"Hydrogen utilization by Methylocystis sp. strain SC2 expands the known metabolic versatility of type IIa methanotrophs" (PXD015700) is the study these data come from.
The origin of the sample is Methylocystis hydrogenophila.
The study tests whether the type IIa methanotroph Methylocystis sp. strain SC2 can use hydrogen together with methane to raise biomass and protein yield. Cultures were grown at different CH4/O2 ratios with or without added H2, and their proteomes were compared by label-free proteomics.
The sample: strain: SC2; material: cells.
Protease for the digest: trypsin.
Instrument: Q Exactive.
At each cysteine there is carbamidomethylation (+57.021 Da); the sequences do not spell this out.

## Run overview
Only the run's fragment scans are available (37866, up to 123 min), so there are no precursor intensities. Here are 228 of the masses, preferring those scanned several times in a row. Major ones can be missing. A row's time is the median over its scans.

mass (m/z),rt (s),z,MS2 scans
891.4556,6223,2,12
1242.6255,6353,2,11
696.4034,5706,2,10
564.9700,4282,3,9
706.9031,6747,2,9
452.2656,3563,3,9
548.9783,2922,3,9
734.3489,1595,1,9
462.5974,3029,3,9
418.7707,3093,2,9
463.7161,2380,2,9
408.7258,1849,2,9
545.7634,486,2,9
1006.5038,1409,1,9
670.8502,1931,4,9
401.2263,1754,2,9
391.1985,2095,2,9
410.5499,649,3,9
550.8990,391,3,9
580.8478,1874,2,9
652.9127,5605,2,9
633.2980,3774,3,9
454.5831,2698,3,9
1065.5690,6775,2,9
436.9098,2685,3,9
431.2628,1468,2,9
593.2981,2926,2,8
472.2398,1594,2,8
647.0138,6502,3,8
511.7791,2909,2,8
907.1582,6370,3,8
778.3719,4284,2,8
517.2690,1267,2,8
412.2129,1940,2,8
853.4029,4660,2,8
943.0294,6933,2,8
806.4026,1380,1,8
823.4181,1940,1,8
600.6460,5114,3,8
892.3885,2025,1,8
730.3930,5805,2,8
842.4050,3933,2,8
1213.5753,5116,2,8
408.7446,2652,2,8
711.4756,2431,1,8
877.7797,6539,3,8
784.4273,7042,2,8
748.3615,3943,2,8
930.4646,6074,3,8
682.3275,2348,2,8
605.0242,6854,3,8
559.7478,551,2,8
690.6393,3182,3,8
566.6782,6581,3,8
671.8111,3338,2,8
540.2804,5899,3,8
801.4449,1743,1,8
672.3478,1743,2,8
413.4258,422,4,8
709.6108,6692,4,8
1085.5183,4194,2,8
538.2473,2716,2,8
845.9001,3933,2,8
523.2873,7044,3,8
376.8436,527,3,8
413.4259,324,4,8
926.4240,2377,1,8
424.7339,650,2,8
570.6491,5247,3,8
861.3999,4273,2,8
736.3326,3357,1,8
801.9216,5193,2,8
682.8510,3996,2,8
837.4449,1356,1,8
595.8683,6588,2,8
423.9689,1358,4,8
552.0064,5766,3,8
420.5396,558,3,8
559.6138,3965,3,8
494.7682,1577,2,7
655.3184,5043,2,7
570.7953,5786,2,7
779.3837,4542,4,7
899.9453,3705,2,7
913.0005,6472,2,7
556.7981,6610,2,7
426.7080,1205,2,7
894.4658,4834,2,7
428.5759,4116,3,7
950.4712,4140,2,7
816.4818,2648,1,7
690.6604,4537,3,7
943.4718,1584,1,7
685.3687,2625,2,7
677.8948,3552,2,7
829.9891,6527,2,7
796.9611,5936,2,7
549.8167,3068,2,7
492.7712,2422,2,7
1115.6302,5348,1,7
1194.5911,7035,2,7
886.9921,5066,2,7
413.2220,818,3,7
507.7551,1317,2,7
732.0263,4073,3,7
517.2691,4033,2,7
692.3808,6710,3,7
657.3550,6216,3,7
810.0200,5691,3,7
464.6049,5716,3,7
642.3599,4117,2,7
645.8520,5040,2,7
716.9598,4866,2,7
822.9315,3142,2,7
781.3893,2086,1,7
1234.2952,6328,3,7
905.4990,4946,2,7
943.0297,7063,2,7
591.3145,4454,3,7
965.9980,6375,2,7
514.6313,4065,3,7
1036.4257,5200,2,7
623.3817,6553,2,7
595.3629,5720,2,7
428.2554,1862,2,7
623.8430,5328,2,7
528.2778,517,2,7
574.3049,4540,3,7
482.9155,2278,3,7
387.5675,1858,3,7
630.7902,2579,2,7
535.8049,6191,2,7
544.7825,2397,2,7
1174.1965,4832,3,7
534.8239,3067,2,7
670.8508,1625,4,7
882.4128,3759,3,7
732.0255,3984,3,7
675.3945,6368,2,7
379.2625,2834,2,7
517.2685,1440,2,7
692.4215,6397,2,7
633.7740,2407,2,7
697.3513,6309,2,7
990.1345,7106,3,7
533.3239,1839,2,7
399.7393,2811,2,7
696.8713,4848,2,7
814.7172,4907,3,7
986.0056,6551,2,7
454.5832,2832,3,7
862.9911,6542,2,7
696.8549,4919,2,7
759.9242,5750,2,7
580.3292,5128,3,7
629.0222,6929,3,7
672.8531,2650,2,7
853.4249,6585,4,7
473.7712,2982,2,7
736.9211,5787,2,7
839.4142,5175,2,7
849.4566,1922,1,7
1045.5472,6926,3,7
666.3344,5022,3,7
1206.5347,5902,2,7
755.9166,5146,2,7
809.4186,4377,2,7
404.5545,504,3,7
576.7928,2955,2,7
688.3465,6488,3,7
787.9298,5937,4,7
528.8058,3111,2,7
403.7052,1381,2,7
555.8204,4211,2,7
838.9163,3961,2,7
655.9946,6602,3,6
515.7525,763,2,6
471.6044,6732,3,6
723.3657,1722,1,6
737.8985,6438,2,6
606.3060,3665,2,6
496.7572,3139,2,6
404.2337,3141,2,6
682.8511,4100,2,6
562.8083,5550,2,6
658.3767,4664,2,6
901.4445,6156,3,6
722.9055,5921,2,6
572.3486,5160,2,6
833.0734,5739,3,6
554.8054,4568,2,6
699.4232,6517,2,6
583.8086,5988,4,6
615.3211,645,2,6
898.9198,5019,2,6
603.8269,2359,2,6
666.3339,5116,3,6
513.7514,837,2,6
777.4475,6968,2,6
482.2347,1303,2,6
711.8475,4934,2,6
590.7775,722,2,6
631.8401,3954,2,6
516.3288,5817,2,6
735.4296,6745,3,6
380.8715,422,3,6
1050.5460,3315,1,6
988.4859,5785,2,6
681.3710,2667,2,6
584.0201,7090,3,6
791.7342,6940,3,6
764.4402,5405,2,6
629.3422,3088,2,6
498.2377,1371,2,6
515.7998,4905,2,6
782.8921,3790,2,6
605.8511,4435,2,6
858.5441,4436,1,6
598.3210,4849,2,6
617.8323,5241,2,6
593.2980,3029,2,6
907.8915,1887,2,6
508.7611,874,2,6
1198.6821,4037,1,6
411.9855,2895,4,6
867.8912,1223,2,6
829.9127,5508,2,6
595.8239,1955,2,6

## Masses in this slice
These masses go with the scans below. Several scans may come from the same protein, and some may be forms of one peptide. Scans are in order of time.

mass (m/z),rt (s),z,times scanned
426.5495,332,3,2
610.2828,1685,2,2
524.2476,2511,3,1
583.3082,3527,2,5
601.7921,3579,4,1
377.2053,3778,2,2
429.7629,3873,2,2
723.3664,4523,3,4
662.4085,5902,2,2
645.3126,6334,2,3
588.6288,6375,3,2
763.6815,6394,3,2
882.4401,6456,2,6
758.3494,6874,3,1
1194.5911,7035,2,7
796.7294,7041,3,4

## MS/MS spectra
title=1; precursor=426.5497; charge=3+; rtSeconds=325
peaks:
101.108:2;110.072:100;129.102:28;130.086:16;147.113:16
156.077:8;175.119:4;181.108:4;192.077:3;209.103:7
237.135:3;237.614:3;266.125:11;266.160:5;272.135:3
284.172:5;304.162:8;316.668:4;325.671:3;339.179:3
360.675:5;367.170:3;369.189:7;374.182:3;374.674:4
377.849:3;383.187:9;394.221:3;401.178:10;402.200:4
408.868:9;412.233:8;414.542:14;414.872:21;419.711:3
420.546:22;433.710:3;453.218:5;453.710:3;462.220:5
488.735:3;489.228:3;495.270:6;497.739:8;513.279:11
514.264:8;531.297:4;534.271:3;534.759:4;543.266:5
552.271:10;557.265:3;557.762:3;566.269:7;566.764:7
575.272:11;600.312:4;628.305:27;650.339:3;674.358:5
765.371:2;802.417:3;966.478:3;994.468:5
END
What each peak is:
| m/z | ion |
|---|---|
| 147.11 | y1 |
| 284.17 | y2 |
| 412.23 | y4 |
| 513.28 | y5 |
| 650.34 | y6 |
| 325.67 | y6++ |
| 272.14 | b2 |
| 401.18 | b3 |
| 514.26 | b4 |
| 628.31 | b5 |
| 765.37 | b6 |
| 383.19 | b6++ |
| 433.71 | b7++ |
| 462.22 | b8++ |
| 994.47 | b9 |
| 497.74 | b9++ |
| 566.27 | b10++ |
| 129.10 | y1-H2O |
| 130.09 | y1-NH3 |
| 266.16 | y2-H2O |
| 394.22 | y4-H2O |
| 495.27 | y5-H2O |
| 316.67 | y6-H2O++ |
| 552.27 | y10-H2O++ |
| 374.18 | b6-H2O++ |
| 374.67 | b6-NH3++ |
| 453.22 | b8-H2O++ |
| 453.71 | b8-NH3++ |
| 488.74 | b9-H2O++ |
| 489.23 | b9-NH3++ |
| 557.27 | b10-H2O++ |
| 557.76 | b10-NH3++ |
| 600.31 | a5 |
| 966.48 | a9 |
| 420.55 | precursor-H2O+++ |
| 181.11 | int AH-CO |
| 209.10 | int AH |
| 266.13 | int GAH |
| 101.11 | imm. K |
| 110.07 | imm. H |
Sequence: RDELNHTGAHK - secure, 99%
From: Tryptophan synthase beta chain (trpB, A0ABX6EHD1, Methylocystis rosea)

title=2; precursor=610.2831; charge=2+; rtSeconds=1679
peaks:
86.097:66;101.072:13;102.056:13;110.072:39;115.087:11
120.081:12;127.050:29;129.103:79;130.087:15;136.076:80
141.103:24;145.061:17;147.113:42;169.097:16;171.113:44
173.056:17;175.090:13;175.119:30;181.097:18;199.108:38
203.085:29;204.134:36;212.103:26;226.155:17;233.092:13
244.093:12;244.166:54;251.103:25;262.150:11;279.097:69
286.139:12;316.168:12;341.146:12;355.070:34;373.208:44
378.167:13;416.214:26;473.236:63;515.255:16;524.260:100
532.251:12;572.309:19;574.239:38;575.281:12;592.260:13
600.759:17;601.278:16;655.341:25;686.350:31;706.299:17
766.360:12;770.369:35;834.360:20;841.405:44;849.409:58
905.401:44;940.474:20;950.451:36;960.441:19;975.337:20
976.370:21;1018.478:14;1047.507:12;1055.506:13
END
What each peak is: -
Sequence: unassigned

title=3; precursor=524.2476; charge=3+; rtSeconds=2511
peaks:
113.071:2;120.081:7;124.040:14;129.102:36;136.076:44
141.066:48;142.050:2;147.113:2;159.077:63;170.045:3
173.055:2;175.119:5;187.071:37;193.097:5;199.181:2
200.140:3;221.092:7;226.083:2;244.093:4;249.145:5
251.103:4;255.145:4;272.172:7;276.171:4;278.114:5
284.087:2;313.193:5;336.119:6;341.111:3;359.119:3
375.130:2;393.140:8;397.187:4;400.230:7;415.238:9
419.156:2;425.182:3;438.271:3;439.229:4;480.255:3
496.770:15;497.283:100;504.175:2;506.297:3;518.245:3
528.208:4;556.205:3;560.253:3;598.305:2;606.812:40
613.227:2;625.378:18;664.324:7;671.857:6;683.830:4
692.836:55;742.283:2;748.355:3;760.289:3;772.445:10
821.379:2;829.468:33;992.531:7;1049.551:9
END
What each peak is:
| m/z | ion |
|---|---|
| 175.12 | y1 |
| 272.17 | y2 |
| 400.23 | y4 |
| 497.28 | y5 |
| 249.15 | y5++ |
| 625.38 | y6 |
| 313.19 | y6++ |
| 772.45 | y7 |
| 829.47 | y8 |
| 415.24 | y8++ |
| 992.53 | y9 |
| 496.77 | y9++ |
| 1049.55 | y10 |
| 606.81 | y11++ |
| 664.32 | y12++ |
| 692.84 | y13++ |
| 187.07 | b2 |
| 244.09 | b3 |
| 359.12 | b4 |
| 255.15 | y2-NH3 |
| 480.26 | y5-NH3 |
| 683.83 | y13-H2O++ |
| 748.36 | y14-H2O++ |
| 226.08 | b3-H2O |
| 341.11 | b4-H2O |
| 504.18 | b5-H2O |
| 159.08 | a2 |
| 518.25 | precursor-H2O+++ |
| 173.06 | int GD |
| 193.10 | int YG-CO |
| 221.09 | int YG |
| 276.17 | int FK |
| 278.11 | int GYG |
| 336.12 | int GDY |
| 393.14 | int GDYG |
| 425.18 | int GYGF |
| 120.08 | imm. F |
| 136.08 | imm. Y |
Sequence: GEGDYGYGFKPGAPR - secure, 99%
From: Uncharacterized protein (F7D13_05820, A0ABX6EGQ5, Methylocystis rosea)

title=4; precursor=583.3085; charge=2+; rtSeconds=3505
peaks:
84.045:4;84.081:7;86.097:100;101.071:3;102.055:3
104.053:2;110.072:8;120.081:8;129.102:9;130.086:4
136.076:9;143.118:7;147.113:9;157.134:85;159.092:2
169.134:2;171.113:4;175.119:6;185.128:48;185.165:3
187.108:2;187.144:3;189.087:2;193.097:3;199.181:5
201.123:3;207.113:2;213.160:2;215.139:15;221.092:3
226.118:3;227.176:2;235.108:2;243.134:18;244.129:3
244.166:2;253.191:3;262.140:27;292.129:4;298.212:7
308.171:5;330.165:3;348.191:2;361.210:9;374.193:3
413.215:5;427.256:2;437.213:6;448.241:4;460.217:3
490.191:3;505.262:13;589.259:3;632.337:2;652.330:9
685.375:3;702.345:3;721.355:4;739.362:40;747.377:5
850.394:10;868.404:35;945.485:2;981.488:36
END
What each peak is:
| m/z | ion |
|---|---|
| 147.11 | y1 |
| 262.14 | y2 |
| 361.21 | y3 |
| 448.24 | y4 |
| 505.26 | y5 |
| 652.33 | y6 |
| 739.36 | y7 |
| 868.40 | y8 |
| 981.49 | y9 |
| 185.13 | b2 |
| 298.21 | b3 |
| 427.26 | b4 |
| 129.10 | y1-H2O |
| 130.09 | y1-NH3 |
| 244.13 | y2-H2O |
| 721.36 | y7-H2O |
| 850.39 | y8-H2O |
| 157.13 | a2 |
| 187.11 | int SV |
| 199.18 | int II-CO |
| 207.11 | int SF-CO |
| 215.14 | int IE-CO |
| 227.18 | int II |
| 235.11 | int SF |
| 243.13 | int IE |
| 292.13 | int SFG |
| 330.17 | int IES |
| 84.05 | imm. E-H2O |
| 84.08 | imm. K-NH3 |
| 86.10 | imm. L/I |
| 102.06 | imm. E |
| 120.08 | imm. F |
Sequence: AIIESFGSVDK - secure, 99%
From: Superoxide dismutase (EHO51_08555, A0A3G8M5B5, Methylocystis rosea)

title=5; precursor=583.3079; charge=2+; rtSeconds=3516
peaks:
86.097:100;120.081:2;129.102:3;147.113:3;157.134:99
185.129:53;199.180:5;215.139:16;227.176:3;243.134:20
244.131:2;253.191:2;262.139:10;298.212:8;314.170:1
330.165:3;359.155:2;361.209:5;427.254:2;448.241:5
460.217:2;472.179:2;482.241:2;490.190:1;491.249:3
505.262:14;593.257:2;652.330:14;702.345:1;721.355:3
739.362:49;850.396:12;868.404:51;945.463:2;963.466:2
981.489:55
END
Same precursor as scan 4 and at about the same time. Shared peaks include scan 4's y2, y3, y4, y5, y6, y7, y8 and y9.
What each peak is:
| m/z | ion |
|---|---|
| 147.11 | y1 |
| 262.14 | y2 |
| 361.21 | y3 |
| 448.24 | y4 |
| 505.26 | y5 |
| 652.33 | y6 |
| 739.36 | y7 |
| 868.40 | y8 |
| 981.49 | y9 |
| 491.25 | y9++ |
| 185.13 | b2 |
| 298.21 | b3 |
| 427.25 | b4 |
| 129.10 | y1-H2O |
| 244.13 | y2-H2O |
| 721.36 | y7-H2O |
| 850.40 | y8-H2O |
| 482.24 | y9-H2O++ |
| 157.13 | a2 |
| 199.18 | int II-CO |
| 215.14 | int IE-CO |
| 227.18 | int II |
| 243.13 | int IE |
| 330.17 | int IES |
| 359.16 | int GSVD |
| 86.10 | imm. L/I |
| 120.08 | imm. F |
Sequence: AIIESFGSVDK - secure, 99%
From: Superoxide dismutase (EHO51_08555, A0A3G8M5B5, Methylocystis rosea)

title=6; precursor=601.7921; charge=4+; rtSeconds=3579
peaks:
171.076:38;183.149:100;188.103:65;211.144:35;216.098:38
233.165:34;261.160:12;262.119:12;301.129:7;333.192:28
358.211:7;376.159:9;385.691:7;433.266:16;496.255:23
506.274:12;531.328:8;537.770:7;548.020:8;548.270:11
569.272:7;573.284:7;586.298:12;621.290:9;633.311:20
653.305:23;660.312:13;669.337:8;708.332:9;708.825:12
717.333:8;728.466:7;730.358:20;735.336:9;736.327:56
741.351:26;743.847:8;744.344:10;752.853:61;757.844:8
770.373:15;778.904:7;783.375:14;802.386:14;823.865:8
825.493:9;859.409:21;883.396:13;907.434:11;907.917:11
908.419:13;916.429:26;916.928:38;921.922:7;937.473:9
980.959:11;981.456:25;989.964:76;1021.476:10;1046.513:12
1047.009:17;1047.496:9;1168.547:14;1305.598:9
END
What each peak is:
| m/z | ion |
|---|---|
| 333.19 | y2 |
| 496.26 | y3 |
| 633.31 | y4 |
| 770.37 | y5 |
| 385.69 | y5++ |
| 907.43 | y6 |
| 1021.48 | y7 |
| 1168.55 | y8 |
| 1305.60 | y9 |
| 653.31 | y9++ |
| 717.33 | y10++ |
| 752.85 | y11++ |
| 802.39 | y12++ |
| 859.41 | y13++ |
| 916.43 | y14++ |
| 989.96 | y15++ |
| 660.31 | y15+++ |
| 1046.51 | y16++ |
| 730.36 | y17+++ |
| 548.02 | y17++++ |
| 573.28 | y18++++ |
| 216.10 | b2 |
| 708.83 | y10-NH3++ |
| 744.34 | y11-NH3++ |
| 907.92 | y14-NH3++ |
| 981.46 | y15-NH3++ |
| 669.34 | b6-H2O |
| 783.38 | b7-H2O |
| 188.10 | a2 |
| 183.15 | int PI-CO |
| 211.14 | int PI |
| 233.17 | int IF-CO |
| 261.16 | int IF |
| 262.12 | int FN |
| 301.13 | int HY |
| 358.21 | int PIF |
| 376.16 | int FNN |
| 586.30 | int PIFNN |
| 548.27 | y17++++ M+1 |
| 908.42 | y14-NH3++ M+1 |
| 916.93 | y14++ M+1 |
| 1047.01 | y16++ M+1 |
Sequence: NTPIFNNVAQHFNHHHYWK - secure, 99%
From: Superoxide dismutase (EHO51_08555, A0A3G8M5B5, Methylocystis rosea)

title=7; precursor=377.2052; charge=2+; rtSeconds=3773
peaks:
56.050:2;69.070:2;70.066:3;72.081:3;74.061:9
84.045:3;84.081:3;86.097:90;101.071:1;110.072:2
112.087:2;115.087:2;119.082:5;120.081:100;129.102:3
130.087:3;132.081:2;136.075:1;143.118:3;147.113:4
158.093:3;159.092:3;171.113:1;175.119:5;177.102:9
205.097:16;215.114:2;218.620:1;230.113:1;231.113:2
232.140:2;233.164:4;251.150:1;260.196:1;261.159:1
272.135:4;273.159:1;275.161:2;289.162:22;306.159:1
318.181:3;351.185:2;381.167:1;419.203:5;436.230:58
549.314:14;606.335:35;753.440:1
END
What each peak is:
| m/z | ion |
|---|---|
| 175.12 | y1 |
| 232.14 | y2 |
| 289.16 | y3 |
| 436.23 | y4 |
| 218.62 | y4++ |
| 549.31 | y5 |
| 275.16 | y5++ |
| 606.34 | y6 |
| 205.10 | b2 |
| 318.18 | b3 |
| 158.09 | y1-NH3 |
| 215.11 | y2-NH3 |
| 272.14 | y3-NH3 |
| 419.20 | y4-NH3 |
| 177.10 | a2 |
| 143.12 | int GI-CO |
| 171.11 | int GI |
| 233.16 | int IF-CO |
| 261.16 | int IF |
| 86.10 | imm. L/I |
| 112.09 | imm. R-NH3 |
| 120.08 | imm. F |
Sequence: FGIFGGR - secure, 99%
From: Tryptophan synthase beta chain (trpB, A0ABX6EHD1, Methylocystis rosea)

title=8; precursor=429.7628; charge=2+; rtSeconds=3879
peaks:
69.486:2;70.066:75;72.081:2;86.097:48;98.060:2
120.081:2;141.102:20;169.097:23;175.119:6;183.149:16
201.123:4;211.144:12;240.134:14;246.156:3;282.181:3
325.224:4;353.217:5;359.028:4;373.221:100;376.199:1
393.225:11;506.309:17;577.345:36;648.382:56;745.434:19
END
What each peak is:
| m/z | ion |
|---|---|
| 175.12 | y1 |
| 246.16 | y2 |
| 393.23 | y3 |
| 506.31 | y4 |
| 577.35 | y5 |
| 648.38 | y6 |
| 745.43 | y7 |
| 373.22 | y7++ |
| 211.14 | b2 |
| 282.18 | b3 |
| 353.22 | b4 |
| 376.20 | y3-NH3 |
| 183.15 | a2 |
| 325.22 | a4 |
| 141.10 | int PA-CO |
| 169.10 | int PA |
| 240.13 | int PAA |
| 70.07 | imm. P |
| 86.10 | imm. L/I |
| 120.08 | imm. F |
Sequence: LPAALFAR - secure, 99%
From: Crp/Fnr family transcriptional regulator (EHO51_14995, A0A3G8M7H3, Methylocystis rosea)

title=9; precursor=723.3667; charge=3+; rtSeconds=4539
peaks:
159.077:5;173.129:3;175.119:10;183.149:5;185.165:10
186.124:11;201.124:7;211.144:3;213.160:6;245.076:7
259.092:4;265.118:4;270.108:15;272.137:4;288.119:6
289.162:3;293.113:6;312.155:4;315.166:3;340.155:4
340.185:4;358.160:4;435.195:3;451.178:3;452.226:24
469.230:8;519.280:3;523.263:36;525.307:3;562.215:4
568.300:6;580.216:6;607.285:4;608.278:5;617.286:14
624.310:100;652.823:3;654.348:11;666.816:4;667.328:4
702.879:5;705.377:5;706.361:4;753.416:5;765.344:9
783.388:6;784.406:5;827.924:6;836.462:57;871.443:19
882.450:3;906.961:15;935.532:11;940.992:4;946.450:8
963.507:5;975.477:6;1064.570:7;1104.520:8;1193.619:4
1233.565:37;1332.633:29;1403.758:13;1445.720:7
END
What each peak is:
| m/z | ion |
|---|---|
| 175.12 | y1 |
| 289.16 | y2 |
| 452.23 | y3 |
| 523.26 | y4 |
| 624.31 | y5 |
| 836.46 | y7 |
| 935.53 | y8 |
| 1064.57 | y9 |
| 1193.62 | y10 |
| 1403.76 | y12 |
| 940.99 | y16++ |
| 159.08 | b2 |
| 288.12 | b3 |
| 451.18 | b4 |
| 765.34 | b7 |
| 975.48 | b9 |
| 1104.52 | b10 |
| 1233.57 | b11 |
| 617.29 | b11++ |
| 1332.63 | b12 |
| 666.82 | b12++ |
| 1445.72 | b13 |
| 272.14 | y2-NH3 |
| 435.20 | y3-NH3 |
| 607.29 | y5-NH3 |
| 270.11 | b3-H2O |
| 562.22 | b5-H2O |
| 608.28 | b11-H2O++ |
| 173.13 | int VT-CO |
| 183.15 | int PI-CO |
| 185.17 | int VI-CO |
| 186.12 | int GK |
| 201.12 | int VT |
| 211.14 | int PI |
| 213.16 | int VI |
| 259.09 | int EE |
| 265.12 | int EY-CO |
| 293.11 | int EY |
| 315.17 | int EGK |
| 340.19 | int PIE |
| 358.16 | int EEV |
| 469.23 | int PIEE |
| 568.30 | int PIEEV |
Sequence: GTEYEGKPIEEVIVTAYNR - secure, 99%
From: Superoxide dismutase (EHO51_08555, A0A3G8M5B5, Methylocystis rosea)

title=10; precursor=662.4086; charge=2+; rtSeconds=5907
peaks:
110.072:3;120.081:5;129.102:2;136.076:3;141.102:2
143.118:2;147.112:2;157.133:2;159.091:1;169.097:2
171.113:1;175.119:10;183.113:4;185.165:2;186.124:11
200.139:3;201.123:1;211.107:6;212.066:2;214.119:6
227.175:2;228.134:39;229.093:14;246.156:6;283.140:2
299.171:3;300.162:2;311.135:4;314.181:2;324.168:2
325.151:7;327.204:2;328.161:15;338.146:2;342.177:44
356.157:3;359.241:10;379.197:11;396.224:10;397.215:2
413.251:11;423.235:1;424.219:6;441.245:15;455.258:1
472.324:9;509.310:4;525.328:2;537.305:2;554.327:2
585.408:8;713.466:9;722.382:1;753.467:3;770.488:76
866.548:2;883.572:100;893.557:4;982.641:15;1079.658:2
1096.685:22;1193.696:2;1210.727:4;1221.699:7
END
What each peak is:
| m/z | ion |
|---|---|
| 175.12 | y1 |
| 246.16 | y2 |
| 359.24 | y3 |
| 472.32 | y4 |
| 585.41 | y5 |
| 713.47 | y6 |
| 770.49 | y7 |
| 883.57 | y8 |
| 982.64 | y9 |
| 1096.69 | y10 |
| 1210.73 | y11 |
| 228.13 | b2 |
| 342.18 | b3 |
| 441.25 | b4 |
| 554.33 | b5 |
| 753.47 | y7-NH3 |
| 866.55 | y8-NH3 |
| 1079.66 | y10-NH3 |
| 1193.70 | y11-NH3 |
| 211.11 | b2-NH3 |
| 324.17 | b3-H2O |
| 325.15 | b3-NH3 |
| 423.24 | b4-H2O |
| 424.22 | b4-NH3 |
| 537.31 | b5-NH3 |
| 722.38 | b7-NH3 |
| 200.14 | a2 |
| 314.18 | a3 |
| 413.25 | a4 |
| 143.12 | int LG-CO |
| 171.11 | int LG |
| 186.12 | int NV-CO |
| 214.12 | int NV |
| 227.18 | int IL |
| 229.09 | int NN |
| 299.17 | int LGQ |
| 327.20 | int NVL |
| 328.16 | int NNV |
Sequence: INNVLGQILLAR - secure, 99%
From: Tryptophan synthase beta chain (trpB, A0ABX6EHD1, Methylocystis rosea)

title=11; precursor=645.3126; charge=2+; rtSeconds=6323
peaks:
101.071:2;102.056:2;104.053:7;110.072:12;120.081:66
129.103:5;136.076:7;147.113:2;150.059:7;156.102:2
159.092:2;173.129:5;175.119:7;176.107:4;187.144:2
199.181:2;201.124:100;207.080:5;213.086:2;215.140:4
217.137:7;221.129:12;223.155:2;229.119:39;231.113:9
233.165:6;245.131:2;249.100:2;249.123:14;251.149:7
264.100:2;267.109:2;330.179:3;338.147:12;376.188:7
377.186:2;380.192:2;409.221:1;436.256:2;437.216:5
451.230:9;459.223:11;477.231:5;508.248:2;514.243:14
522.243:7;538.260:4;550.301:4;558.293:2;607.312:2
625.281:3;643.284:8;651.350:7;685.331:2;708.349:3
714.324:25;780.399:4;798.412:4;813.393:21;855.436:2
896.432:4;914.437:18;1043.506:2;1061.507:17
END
What each peak is:
| m/z | ion |
|---|---|
| 150.06 | y1 |
| 207.08 | y2 |
| 264.10 | y3 |
| 377.19 | y4 |
| 514.24 | y5 |
| 643.28 | y6 |
| 714.32 | y7 |
| 813.39 | y8 |
| 914.44 | y9 |
| 1061.51 | y10 |
| 229.12 | b2 |
| 376.19 | b3 |
| 477.23 | b4 |
| 625.28 | y6-H2O |
| 896.43 | y9-H2O |
| 1043.51 | y10-H2O |
| 459.22 | b4-H2O |
| 558.29 | b5-H2O |
| 201.12 | a2 |
| 221.13 | int FT-CO |
| 223.16 | int HL-CO |
| 231.11 | int FT-H2O |
| 249.10 | int EH-H2O |
| 249.12 | int FT |
| 251.15 | int HL |
| 267.11 | int EH |
| 338.15 | int AEH |
| 380.19 | int EHL |
| 437.22 | int VAEH |
| 451.23 | int AEHL |
| 102.06 | imm. E |
| 104.05 | imm. M |
| 110.07 | imm. H |
| 120.08 | imm. F |
Sequence: DIFTVAEHLGGM - secure, 99%
From: a variant or close relative of Tryptophan synthase beta chain (trpB, A0ABX6EHD1, Methylocystis rosea)

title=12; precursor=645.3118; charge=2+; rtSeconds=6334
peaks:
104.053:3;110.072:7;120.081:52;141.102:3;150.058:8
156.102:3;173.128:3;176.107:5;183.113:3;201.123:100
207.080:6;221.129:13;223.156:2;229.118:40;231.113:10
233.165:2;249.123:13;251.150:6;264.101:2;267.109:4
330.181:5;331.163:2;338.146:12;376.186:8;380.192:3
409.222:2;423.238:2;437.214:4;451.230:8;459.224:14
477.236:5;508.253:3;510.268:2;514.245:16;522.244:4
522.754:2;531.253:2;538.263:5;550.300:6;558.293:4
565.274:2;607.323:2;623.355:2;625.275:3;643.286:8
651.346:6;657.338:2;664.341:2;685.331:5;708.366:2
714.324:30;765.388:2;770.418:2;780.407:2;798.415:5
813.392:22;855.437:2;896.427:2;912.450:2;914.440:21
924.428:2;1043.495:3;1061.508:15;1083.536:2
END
Same precursor as scan 11 and at about the same time. Shared peaks include scan 11's y2, y3, y5, y6, y7, y8, y9 and y10.
What each peak is:
| m/z | ion |
|---|---|
| 150.06 | y1 |
| 207.08 | y2 |
| 264.10 | y3 |
| 514.25 | y5 |
| 643.29 | y6 |
| 714.32 | y7 |
| 813.39 | y8 |
| 914.44 | y9 |
| 1061.51 | y10 |
| 531.25 | y10++ |
| 229.12 | b2 |
| 376.19 | b3 |
| 477.24 | b4 |
| 1083.54 | b10 |
| 625.28 | y6-H2O |
| 896.43 | y9-H2O |
| 1043.50 | y10-H2O |
| 459.22 | b4-H2O |
| 558.29 | b5-H2O |
| 201.12 | a2 |
| 221.13 | int FT-CO |
| 223.16 | int HL-CO |
| 231.11 | int FT-H2O |
| 249.12 | int FT |
| 251.15 | int HL |
| 267.11 | int EH |
| 338.15 | int AEH |
| 380.19 | int EHL |
| 437.21 | int VAEH |
| 451.23 | int AEHL |
| 104.05 | imm. M |
| 110.07 | imm. H |
| 120.08 | imm. F |
Sequence: DIFTVAEHLGGM - secure, 99%
From: a variant or close relative of Tryptophan synthase beta chain (trpB, A0ABX6EHD1, Methylocystis rosea)

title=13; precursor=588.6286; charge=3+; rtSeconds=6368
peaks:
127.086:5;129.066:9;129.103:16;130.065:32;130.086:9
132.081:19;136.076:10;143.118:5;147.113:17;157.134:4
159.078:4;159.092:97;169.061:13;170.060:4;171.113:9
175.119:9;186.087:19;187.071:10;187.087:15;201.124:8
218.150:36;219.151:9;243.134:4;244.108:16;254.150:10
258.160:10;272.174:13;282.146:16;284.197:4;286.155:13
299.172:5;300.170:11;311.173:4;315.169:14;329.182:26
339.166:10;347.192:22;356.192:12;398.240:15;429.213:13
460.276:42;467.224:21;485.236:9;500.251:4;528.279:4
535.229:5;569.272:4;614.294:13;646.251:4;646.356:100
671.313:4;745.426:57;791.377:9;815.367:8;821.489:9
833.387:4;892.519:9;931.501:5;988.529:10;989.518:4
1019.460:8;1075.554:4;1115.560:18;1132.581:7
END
What each peak is:
| m/z | ion |
|---|---|
| 147.11 | y1 |
| 218.15 | y2 |
| 347.19 | y3 |
| 460.28 | y4 |
| 646.36 | y5 |
| 745.43 | y6 |
| 931.50 | y7 |
| 988.53 | y8 |
| 1075.55 | y9 |
| 1132.58 | y10 |
| 187.07 | b2 |
| 485.24 | b5 |
| 833.39 | b9 |
| 1019.46 | b10 |
| 129.10 | y1-H2O |
| 130.09 | y1-NH3 |
| 201.12 | y2-NH3 |
| 329.18 | y3-H2O |
| 315.17 | y5-NH3++ |
| 1115.56 | y10-NH3 |
| 169.06 | b2-H2O |
| 282.15 | b3-H2O |
| 339.17 | b4-H2O |
| 467.22 | b5-H2O |
| 614.29 | b6-H2O |
| 671.31 | b7-H2O |
| 815.37 | b9-H2O |
| 159.08 | a2 |
| 143.12 | int GL-CO |
| 171.11 | int GL |
| 186.09 | int GQ |
| 243.13 | int LE |
| 244.11 | int GW |
| 258.16 | int WV-CO |
| 272.17 | int WL-CO |
| 286.16 | int WV |
| 299.17 | int LGQ |
| 300.17 | int WL |
| 356.19 | int GLGQ |
| 429.21 | int WLE |
| 500.25 | int WLEA |
| 528.28 | int VWLE |
| 159.09 | imm. W |
| 219.15 | y2 M+1 |
Sequence: EGLGQFGSGWVWLEAK - secure, 99%
From: Superoxide dismutase (EHO51_08555, A0A3G8M5B5, Methylocystis rosea)

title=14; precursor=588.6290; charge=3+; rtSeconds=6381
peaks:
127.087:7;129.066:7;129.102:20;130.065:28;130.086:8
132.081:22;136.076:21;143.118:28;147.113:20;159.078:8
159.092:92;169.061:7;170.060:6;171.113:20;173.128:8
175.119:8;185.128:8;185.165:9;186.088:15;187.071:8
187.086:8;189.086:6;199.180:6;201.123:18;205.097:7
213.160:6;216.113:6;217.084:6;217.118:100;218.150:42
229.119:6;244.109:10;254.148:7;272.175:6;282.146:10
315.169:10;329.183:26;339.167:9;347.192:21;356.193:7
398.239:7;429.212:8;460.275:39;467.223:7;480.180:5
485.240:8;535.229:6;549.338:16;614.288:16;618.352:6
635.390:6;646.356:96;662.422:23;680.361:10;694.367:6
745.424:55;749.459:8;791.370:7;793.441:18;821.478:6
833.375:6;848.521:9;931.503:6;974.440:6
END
The same precursor as scan 13 and at about the same time. The peaks in common include that scan's b9, y1, y2, y3, y4, y5, y6 and y7.
What each peak is:
| m/z | ion |
|---|---|
| 147.11 | y1 |
| 218.15 | y2 |
| 347.19 | y3 |
| 460.28 | y4 |
| 646.36 | y5 |
| 745.42 | y6 |
| 931.50 | y7 |
| 187.07 | b2 |
| 485.24 | b5 |
| 833.38 | b9 |
| 129.10 | y1-H2O |
| 130.09 | y1-NH3 |
| 201.12 | y2-NH3 |
| 329.18 | y3-H2O |
| 315.17 | y5-NH3++ |
| 169.06 | b2-H2O |
| 282.15 | b3-H2O |
| 339.17 | b4-H2O |
| 467.22 | b5-H2O |
| 614.29 | b6-H2O |
| 159.08 | a2 |
| 143.12 | int GL-CO |
| 171.11 | int GL |
| 186.09 | int GQ |
| 205.10 | int FG |
| 216.11 | int GW-CO |
| 244.11 | int GW |
| 356.19 | int GLGQ |
| 429.21 | int WLE |
| 159.09 | imm. W |
Sequence: EGLGQFGSGWVWLEAK - secure, 99%
From: Superoxide dismutase (EHO51_08555, A0A3G8M5B5, Methylocystis rosea)

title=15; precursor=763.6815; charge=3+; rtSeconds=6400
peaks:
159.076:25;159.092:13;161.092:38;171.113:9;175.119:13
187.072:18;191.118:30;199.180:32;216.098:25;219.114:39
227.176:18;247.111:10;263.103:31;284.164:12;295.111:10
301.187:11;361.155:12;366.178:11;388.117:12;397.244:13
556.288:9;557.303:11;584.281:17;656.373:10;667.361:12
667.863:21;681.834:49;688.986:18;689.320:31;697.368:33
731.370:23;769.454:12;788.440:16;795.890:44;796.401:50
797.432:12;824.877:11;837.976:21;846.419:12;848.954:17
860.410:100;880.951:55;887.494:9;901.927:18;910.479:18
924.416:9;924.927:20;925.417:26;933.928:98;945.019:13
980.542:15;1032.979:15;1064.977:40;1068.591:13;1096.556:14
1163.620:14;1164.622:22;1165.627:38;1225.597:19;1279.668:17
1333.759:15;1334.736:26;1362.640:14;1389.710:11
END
What each peak is:
| m/z | ion |
|---|---|
| 161.09 | y2 |
| 219.11 | b2 |
| 584.28 | b5 |
| 697.37 | b6 |
| 910.48 | b8 |
| 1096.56 | b9 |
| 1225.60 | b10 |
| 681.83 | b11++ |
| 731.37 | b12++ |
| 795.89 | b13++ |
| 860.41 | b14++ |
| 933.93 | b15++ |
| 1064.98 | b17++ |
| 924.93 | b15-H2O++ |
| 925.42 | b15-NH3++ |
| 191.12 | a2 |
| 556.29 | a5 |
| 159.08 | int DA-CO |
| 187.07 | int DA |
| 263.10 | int FD |
| 295.11 | int M(+15.99)F |
| 366.18 | int LDH |
| 159.09 | imm. W |
Sequence: AFLDHLVNWEHVEEM(+15.99)FDAA - secure, 99%
From: Superoxide dismutase (EHO51_08555, A0A3G8M5B5, Methylocystis rosea)

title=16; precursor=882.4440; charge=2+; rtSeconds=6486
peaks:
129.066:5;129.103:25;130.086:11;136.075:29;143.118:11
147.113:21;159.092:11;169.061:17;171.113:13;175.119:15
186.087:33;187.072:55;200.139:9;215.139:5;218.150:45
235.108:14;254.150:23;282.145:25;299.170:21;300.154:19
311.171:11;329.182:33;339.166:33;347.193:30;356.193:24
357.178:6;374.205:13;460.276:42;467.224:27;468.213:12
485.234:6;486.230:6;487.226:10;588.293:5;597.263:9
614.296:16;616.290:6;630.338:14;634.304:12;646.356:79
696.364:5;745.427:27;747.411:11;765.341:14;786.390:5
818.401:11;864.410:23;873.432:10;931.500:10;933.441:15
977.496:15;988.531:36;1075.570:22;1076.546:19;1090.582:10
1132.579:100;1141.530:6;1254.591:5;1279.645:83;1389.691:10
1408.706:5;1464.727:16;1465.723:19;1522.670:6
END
The same neutral mass as scan 14, in a different charge state, but 2 min later. The peaks in common include that scan's b5, y1, y2, y3, y4, y5, y6 and y7.
What each peak is:
| m/z | ion |
|---|---|
| 147.11 | y1 |
| 218.15 | y2 |
| 347.19 | y3 |
| 460.28 | y4 |
| 646.36 | y5 |
| 745.43 | y6 |
| 931.50 | y7 |
| 988.53 | y8 |
| 1132.58 | y10 |
| 1279.65 | y11 |
| 1464.73 | y13 |
| 187.07 | b2 |
| 300.15 | b3 |
| 357.18 | b4 |
| 485.23 | b5 |
| 129.10 | y1-H2O |
| 130.09 | y1-NH3 |
| 200.14 | y2-H2O |
| 329.18 | y3-H2O |
| 1389.69 | y12-H2O |
| 169.06 | b2-H2O |
| 282.15 | b3-H2O |
| 339.17 | b4-H2O |
| 467.22 | b5-H2O |
| 468.21 | b5-NH3 |
| 614.30 | b6-H2O |
| 873.43 | precursor-H2O++ |
| 143.12 | int GL-CO |
| 171.11 | int GL |
| 186.09 | int GQ |
| 299.17 | int LGQ |
| 356.19 | int GLGQ |
| 159.09 | imm. W |
| 1465.72 | y13 M+1 |
Sequence: EGLGQFGSGWVWLEAK - secure, 99%
From: Superoxide dismutase (EHO51_08555, A0A3G8M5B5, Methylocystis rosea)

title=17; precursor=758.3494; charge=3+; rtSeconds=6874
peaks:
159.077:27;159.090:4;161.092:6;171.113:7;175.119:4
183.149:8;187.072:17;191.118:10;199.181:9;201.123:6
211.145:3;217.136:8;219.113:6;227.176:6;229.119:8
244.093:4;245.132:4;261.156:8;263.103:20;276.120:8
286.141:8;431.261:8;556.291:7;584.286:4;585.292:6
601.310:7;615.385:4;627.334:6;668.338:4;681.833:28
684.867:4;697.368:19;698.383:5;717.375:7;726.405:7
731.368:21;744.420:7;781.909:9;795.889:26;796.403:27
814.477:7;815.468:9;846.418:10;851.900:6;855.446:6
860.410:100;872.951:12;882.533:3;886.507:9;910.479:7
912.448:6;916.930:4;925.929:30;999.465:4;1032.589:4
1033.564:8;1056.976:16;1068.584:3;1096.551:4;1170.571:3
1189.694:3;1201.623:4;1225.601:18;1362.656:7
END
Against scan 15, the neutral mass is about 16.00 Da lighter. Shared peaks include scan 15's b8, b9, b10, b11++, b12++, b13++, b14++ and y2. Moved by the same mass, divided by the ion's charge: that scan's b15++ to 925.93, b17++ to 1056.98.
What each peak is:
| m/z | ion |
|---|---|
| 161.09 | y2 |
| 276.12 | y3 |
| 219.11 | b2 |
| 584.29 | b5 |
| 697.37 | b6 |
| 910.48 | b8 |
| 1096.55 | b9 |
| 1225.60 | b10 |
| 1362.66 | b11 |
| 681.83 | b11++ |
| 731.37 | b12++ |
| 795.89 | b13++ |
| 860.41 | b14++ |
| 925.93 | b15++ |
| 999.47 | b16++ |
| 1056.98 | b17++ |
| 851.90 | b14-NH3++ |
| 916.93 | b15-H2O++ |
| 191.12 | a2 |
| 556.29 | a5 |
| 159.08 | int DA-CO |
| 187.07 | int DA |
| 201.12 | int LD-CO |
| 229.12 | int LD |
| 263.10 | int FD |
| 159.09 | imm. W |
Sequence: AFLDHLVNWEHVEEMFDAA - secure, 99%
From: Superoxide dismutase (EHO51_08555, A0A3G8M5B5, Methylocystis rosea)

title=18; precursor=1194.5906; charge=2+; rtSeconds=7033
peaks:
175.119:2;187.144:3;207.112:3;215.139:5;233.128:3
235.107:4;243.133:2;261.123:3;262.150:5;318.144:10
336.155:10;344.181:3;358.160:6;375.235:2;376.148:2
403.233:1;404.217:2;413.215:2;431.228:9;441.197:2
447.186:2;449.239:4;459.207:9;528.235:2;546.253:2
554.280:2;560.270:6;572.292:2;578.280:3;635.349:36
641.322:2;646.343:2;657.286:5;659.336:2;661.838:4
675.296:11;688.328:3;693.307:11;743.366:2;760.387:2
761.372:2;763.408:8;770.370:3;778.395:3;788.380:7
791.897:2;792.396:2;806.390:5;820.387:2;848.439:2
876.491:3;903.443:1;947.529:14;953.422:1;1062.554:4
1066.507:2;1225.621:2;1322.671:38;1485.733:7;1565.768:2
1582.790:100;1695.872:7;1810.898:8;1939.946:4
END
What each peak is:
| m/z | ion |
|---|---|
| 175.12 | y1 |
| 262.15 | y2 |
| 375.24 | y3 |
| 635.35 | y5 |
| 763.41 | y6 |
| 876.49 | y7 |
| 947.53 | y8 |
| 1062.55 | y9 |
| 1225.62 | y10 |
| 1322.67 | y11 |
| 661.84 | y11++ |
| 1485.73 | y12 |
| 743.37 | y12++ |
| 1582.79 | y13 |
| 791.90 | y13++ |
| 1695.87 | y14 |
| 848.44 | y14++ |
| 1810.90 | y15 |
| 1939.95 | y16 |
| 235.11 | b2 |
| 336.16 | b3 |
| 449.24 | b4 |
| 578.28 | b5 |
| 693.31 | b6 |
| 806.39 | b7 |
| 903.44 | b8 |
| 1066.51 | b9 |
| 1565.77 | y13-NH3 |
| 318.14 | b3-H2O |
| 431.23 | b4-H2O |
| 560.27 | b5-H2O |
| 675.30 | b6-H2O |
| 788.38 | b7-H2O |
| 207.11 | a2 |
| 778.40 | a7 |
| 187.14 | int TL-CO |
| 215.14 | int TL |
| 233.13 | int PY-CO |
| 243.13 | int LE |
| 261.12 | int PY |
| 344.18 | int TLE |
| 358.16 | int LED |
| 376.15 | int PYD |
| 447.19 | int PYDA |
| 459.21 | int TLED |
| 688.33 | int PYDALQ |
| 792.40 | y13++ M+1 |
Sequence: SFTLEDLPYPYDALQPYLSR - secure, 99%
From: Superoxide dismutase (EHO51_08555, A0A3G8M5B5, Methylocystis rosea)

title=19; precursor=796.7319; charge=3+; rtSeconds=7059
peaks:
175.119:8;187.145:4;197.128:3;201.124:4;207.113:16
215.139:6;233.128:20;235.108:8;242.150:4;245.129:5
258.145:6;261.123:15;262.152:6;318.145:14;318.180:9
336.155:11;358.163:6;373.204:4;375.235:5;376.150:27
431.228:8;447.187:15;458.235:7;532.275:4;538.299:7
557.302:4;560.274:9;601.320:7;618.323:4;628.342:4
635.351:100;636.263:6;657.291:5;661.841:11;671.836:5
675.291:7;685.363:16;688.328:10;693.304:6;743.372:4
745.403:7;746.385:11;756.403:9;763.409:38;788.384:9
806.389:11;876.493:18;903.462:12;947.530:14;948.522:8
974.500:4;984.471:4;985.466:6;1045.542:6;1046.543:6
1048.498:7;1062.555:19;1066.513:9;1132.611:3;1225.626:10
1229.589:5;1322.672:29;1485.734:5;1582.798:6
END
The same neutral mass as scan 18, at another charge and at about the same time. Shared peaks include that scan's y8, y9, y10, y11, y11++, y12, y12++ and y13.
What each peak is:
| m/z | ion |
|---|---|
| 175.12 | y1 |
| 262.15 | y2 |
| 375.24 | y3 |
| 538.30 | y4 |
| 635.35 | y5 |
| 318.18 | y5++ |
| 763.41 | y6 |
| 876.49 | y7 |
| 947.53 | y8 |
| 1062.56 | y9 |
| 1225.63 | y10 |
| 1322.67 | y11 |
| 661.84 | y11++ |
| 1485.73 | y12 |
| 743.37 | y12++ |
| 1582.80 | y13 |
| 235.11 | b2 |
| 336.16 | b3 |
| 693.30 | b6 |
| 806.39 | b7 |
| 1066.51 | b9 |
| 618.32 | y5-NH3 |
| 745.40 | y6-H2O |
| 746.39 | y6-NH3 |
| 373.20 | y6-H2O++ |
| 1045.54 | y9-NH3 |
| 318.15 | b3-H2O |
| 431.23 | b4-H2O |
| 560.27 | b5-H2O |
| 675.29 | b6-H2O |
| 788.38 | b7-H2O |
| 1048.50 | b9-H2O |
| 207.11 | a2 |
| 187.15 | int TL-CO |
| 197.13 | int TL-H2O |
| 201.12 | int LS |
| 215.14 | int TL |
| 233.13 | int PY-CO |
| 242.15 | int LQ |
| 261.12 | int PY |
| 358.16 | int LED |
| 376.15 | int PYD |
| 447.19 | int PYDA |
| 636.26 | int PYPYD |
| 688.33 | int PYDALQ |
| 1046.54 | y9-NH3 M+1 |
Sequence: SFTLEDLPYPYDALQPYLSR - secure, 99%
From: Superoxide dismutase (EHO51_08555, A0A3G8M5B5, Methylocystis rosea)

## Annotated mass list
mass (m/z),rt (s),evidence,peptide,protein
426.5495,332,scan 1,RDELNHTGAHK,trpB
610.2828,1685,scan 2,unassigned,-
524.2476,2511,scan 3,GEGDYGYGFKPGAPR,Uncharacterized protein (A0ABX6EGQ5)
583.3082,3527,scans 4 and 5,AIIESFGSVDK,Superoxide dismutase (A0A3G8M5B5)
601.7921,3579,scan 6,NTPIFNNVAQHFNHHHYWK,Superoxide dismutase (A0A3G8M5B5)
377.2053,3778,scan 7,FGIFGGR,trpB
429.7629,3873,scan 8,LPAALFAR,Crp/Fnr family transcriptional regulator (A0A3G8M7H3)
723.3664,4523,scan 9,GTEYEGKPIEEVIVTAYNR,Superoxide dismutase (A0A3G8M5B5)
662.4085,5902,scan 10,INNVLGQILLAR,trpB
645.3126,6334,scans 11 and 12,DIFTVAEHLGGM,a variant or close relative of trpB
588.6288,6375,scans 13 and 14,EGLGQFGSGWVWLEAK,Superoxide dismutase (A0A3G8M5B5)
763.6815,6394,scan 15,AFLDHLVNWEHVEEM(+15.99)FDAA,Superoxide dismutase (A0A3G8M5B5)
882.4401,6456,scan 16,EGLGQFGSGWVWLEAK,Superoxide dismutase (A0A3G8M5B5)
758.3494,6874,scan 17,AFLDHLVNWEHVEEMFDAA,Superoxide dismutase (A0A3G8M5B5)
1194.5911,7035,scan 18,SFTLEDLPYPYDALQPYLSR,Superoxide dismutase (A0A3G8M5B5)
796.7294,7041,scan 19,SFTLEDLPYPYDALQPYLSR,Superoxide dismutase (A0A3G8M5B5)

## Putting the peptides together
- Scans 1, 7, 10, 11 and 12: 4 peptides of Tryptophan synthase beta chain (trpB, A0ABX6EHD1, Methylocystis rosea) or of its close relatives.
- Scans 4, 5, 6, 9, 13, 14, 15, 16, 17, 18 and 19: 6 peptides of Superoxide dismutase (EHO51_08555, A0A3G8M5B5, Methylocystis rosea). These scans cover residues 2-21, 45-82, 99-109, 117-132 and 179-197 of its 197 residues.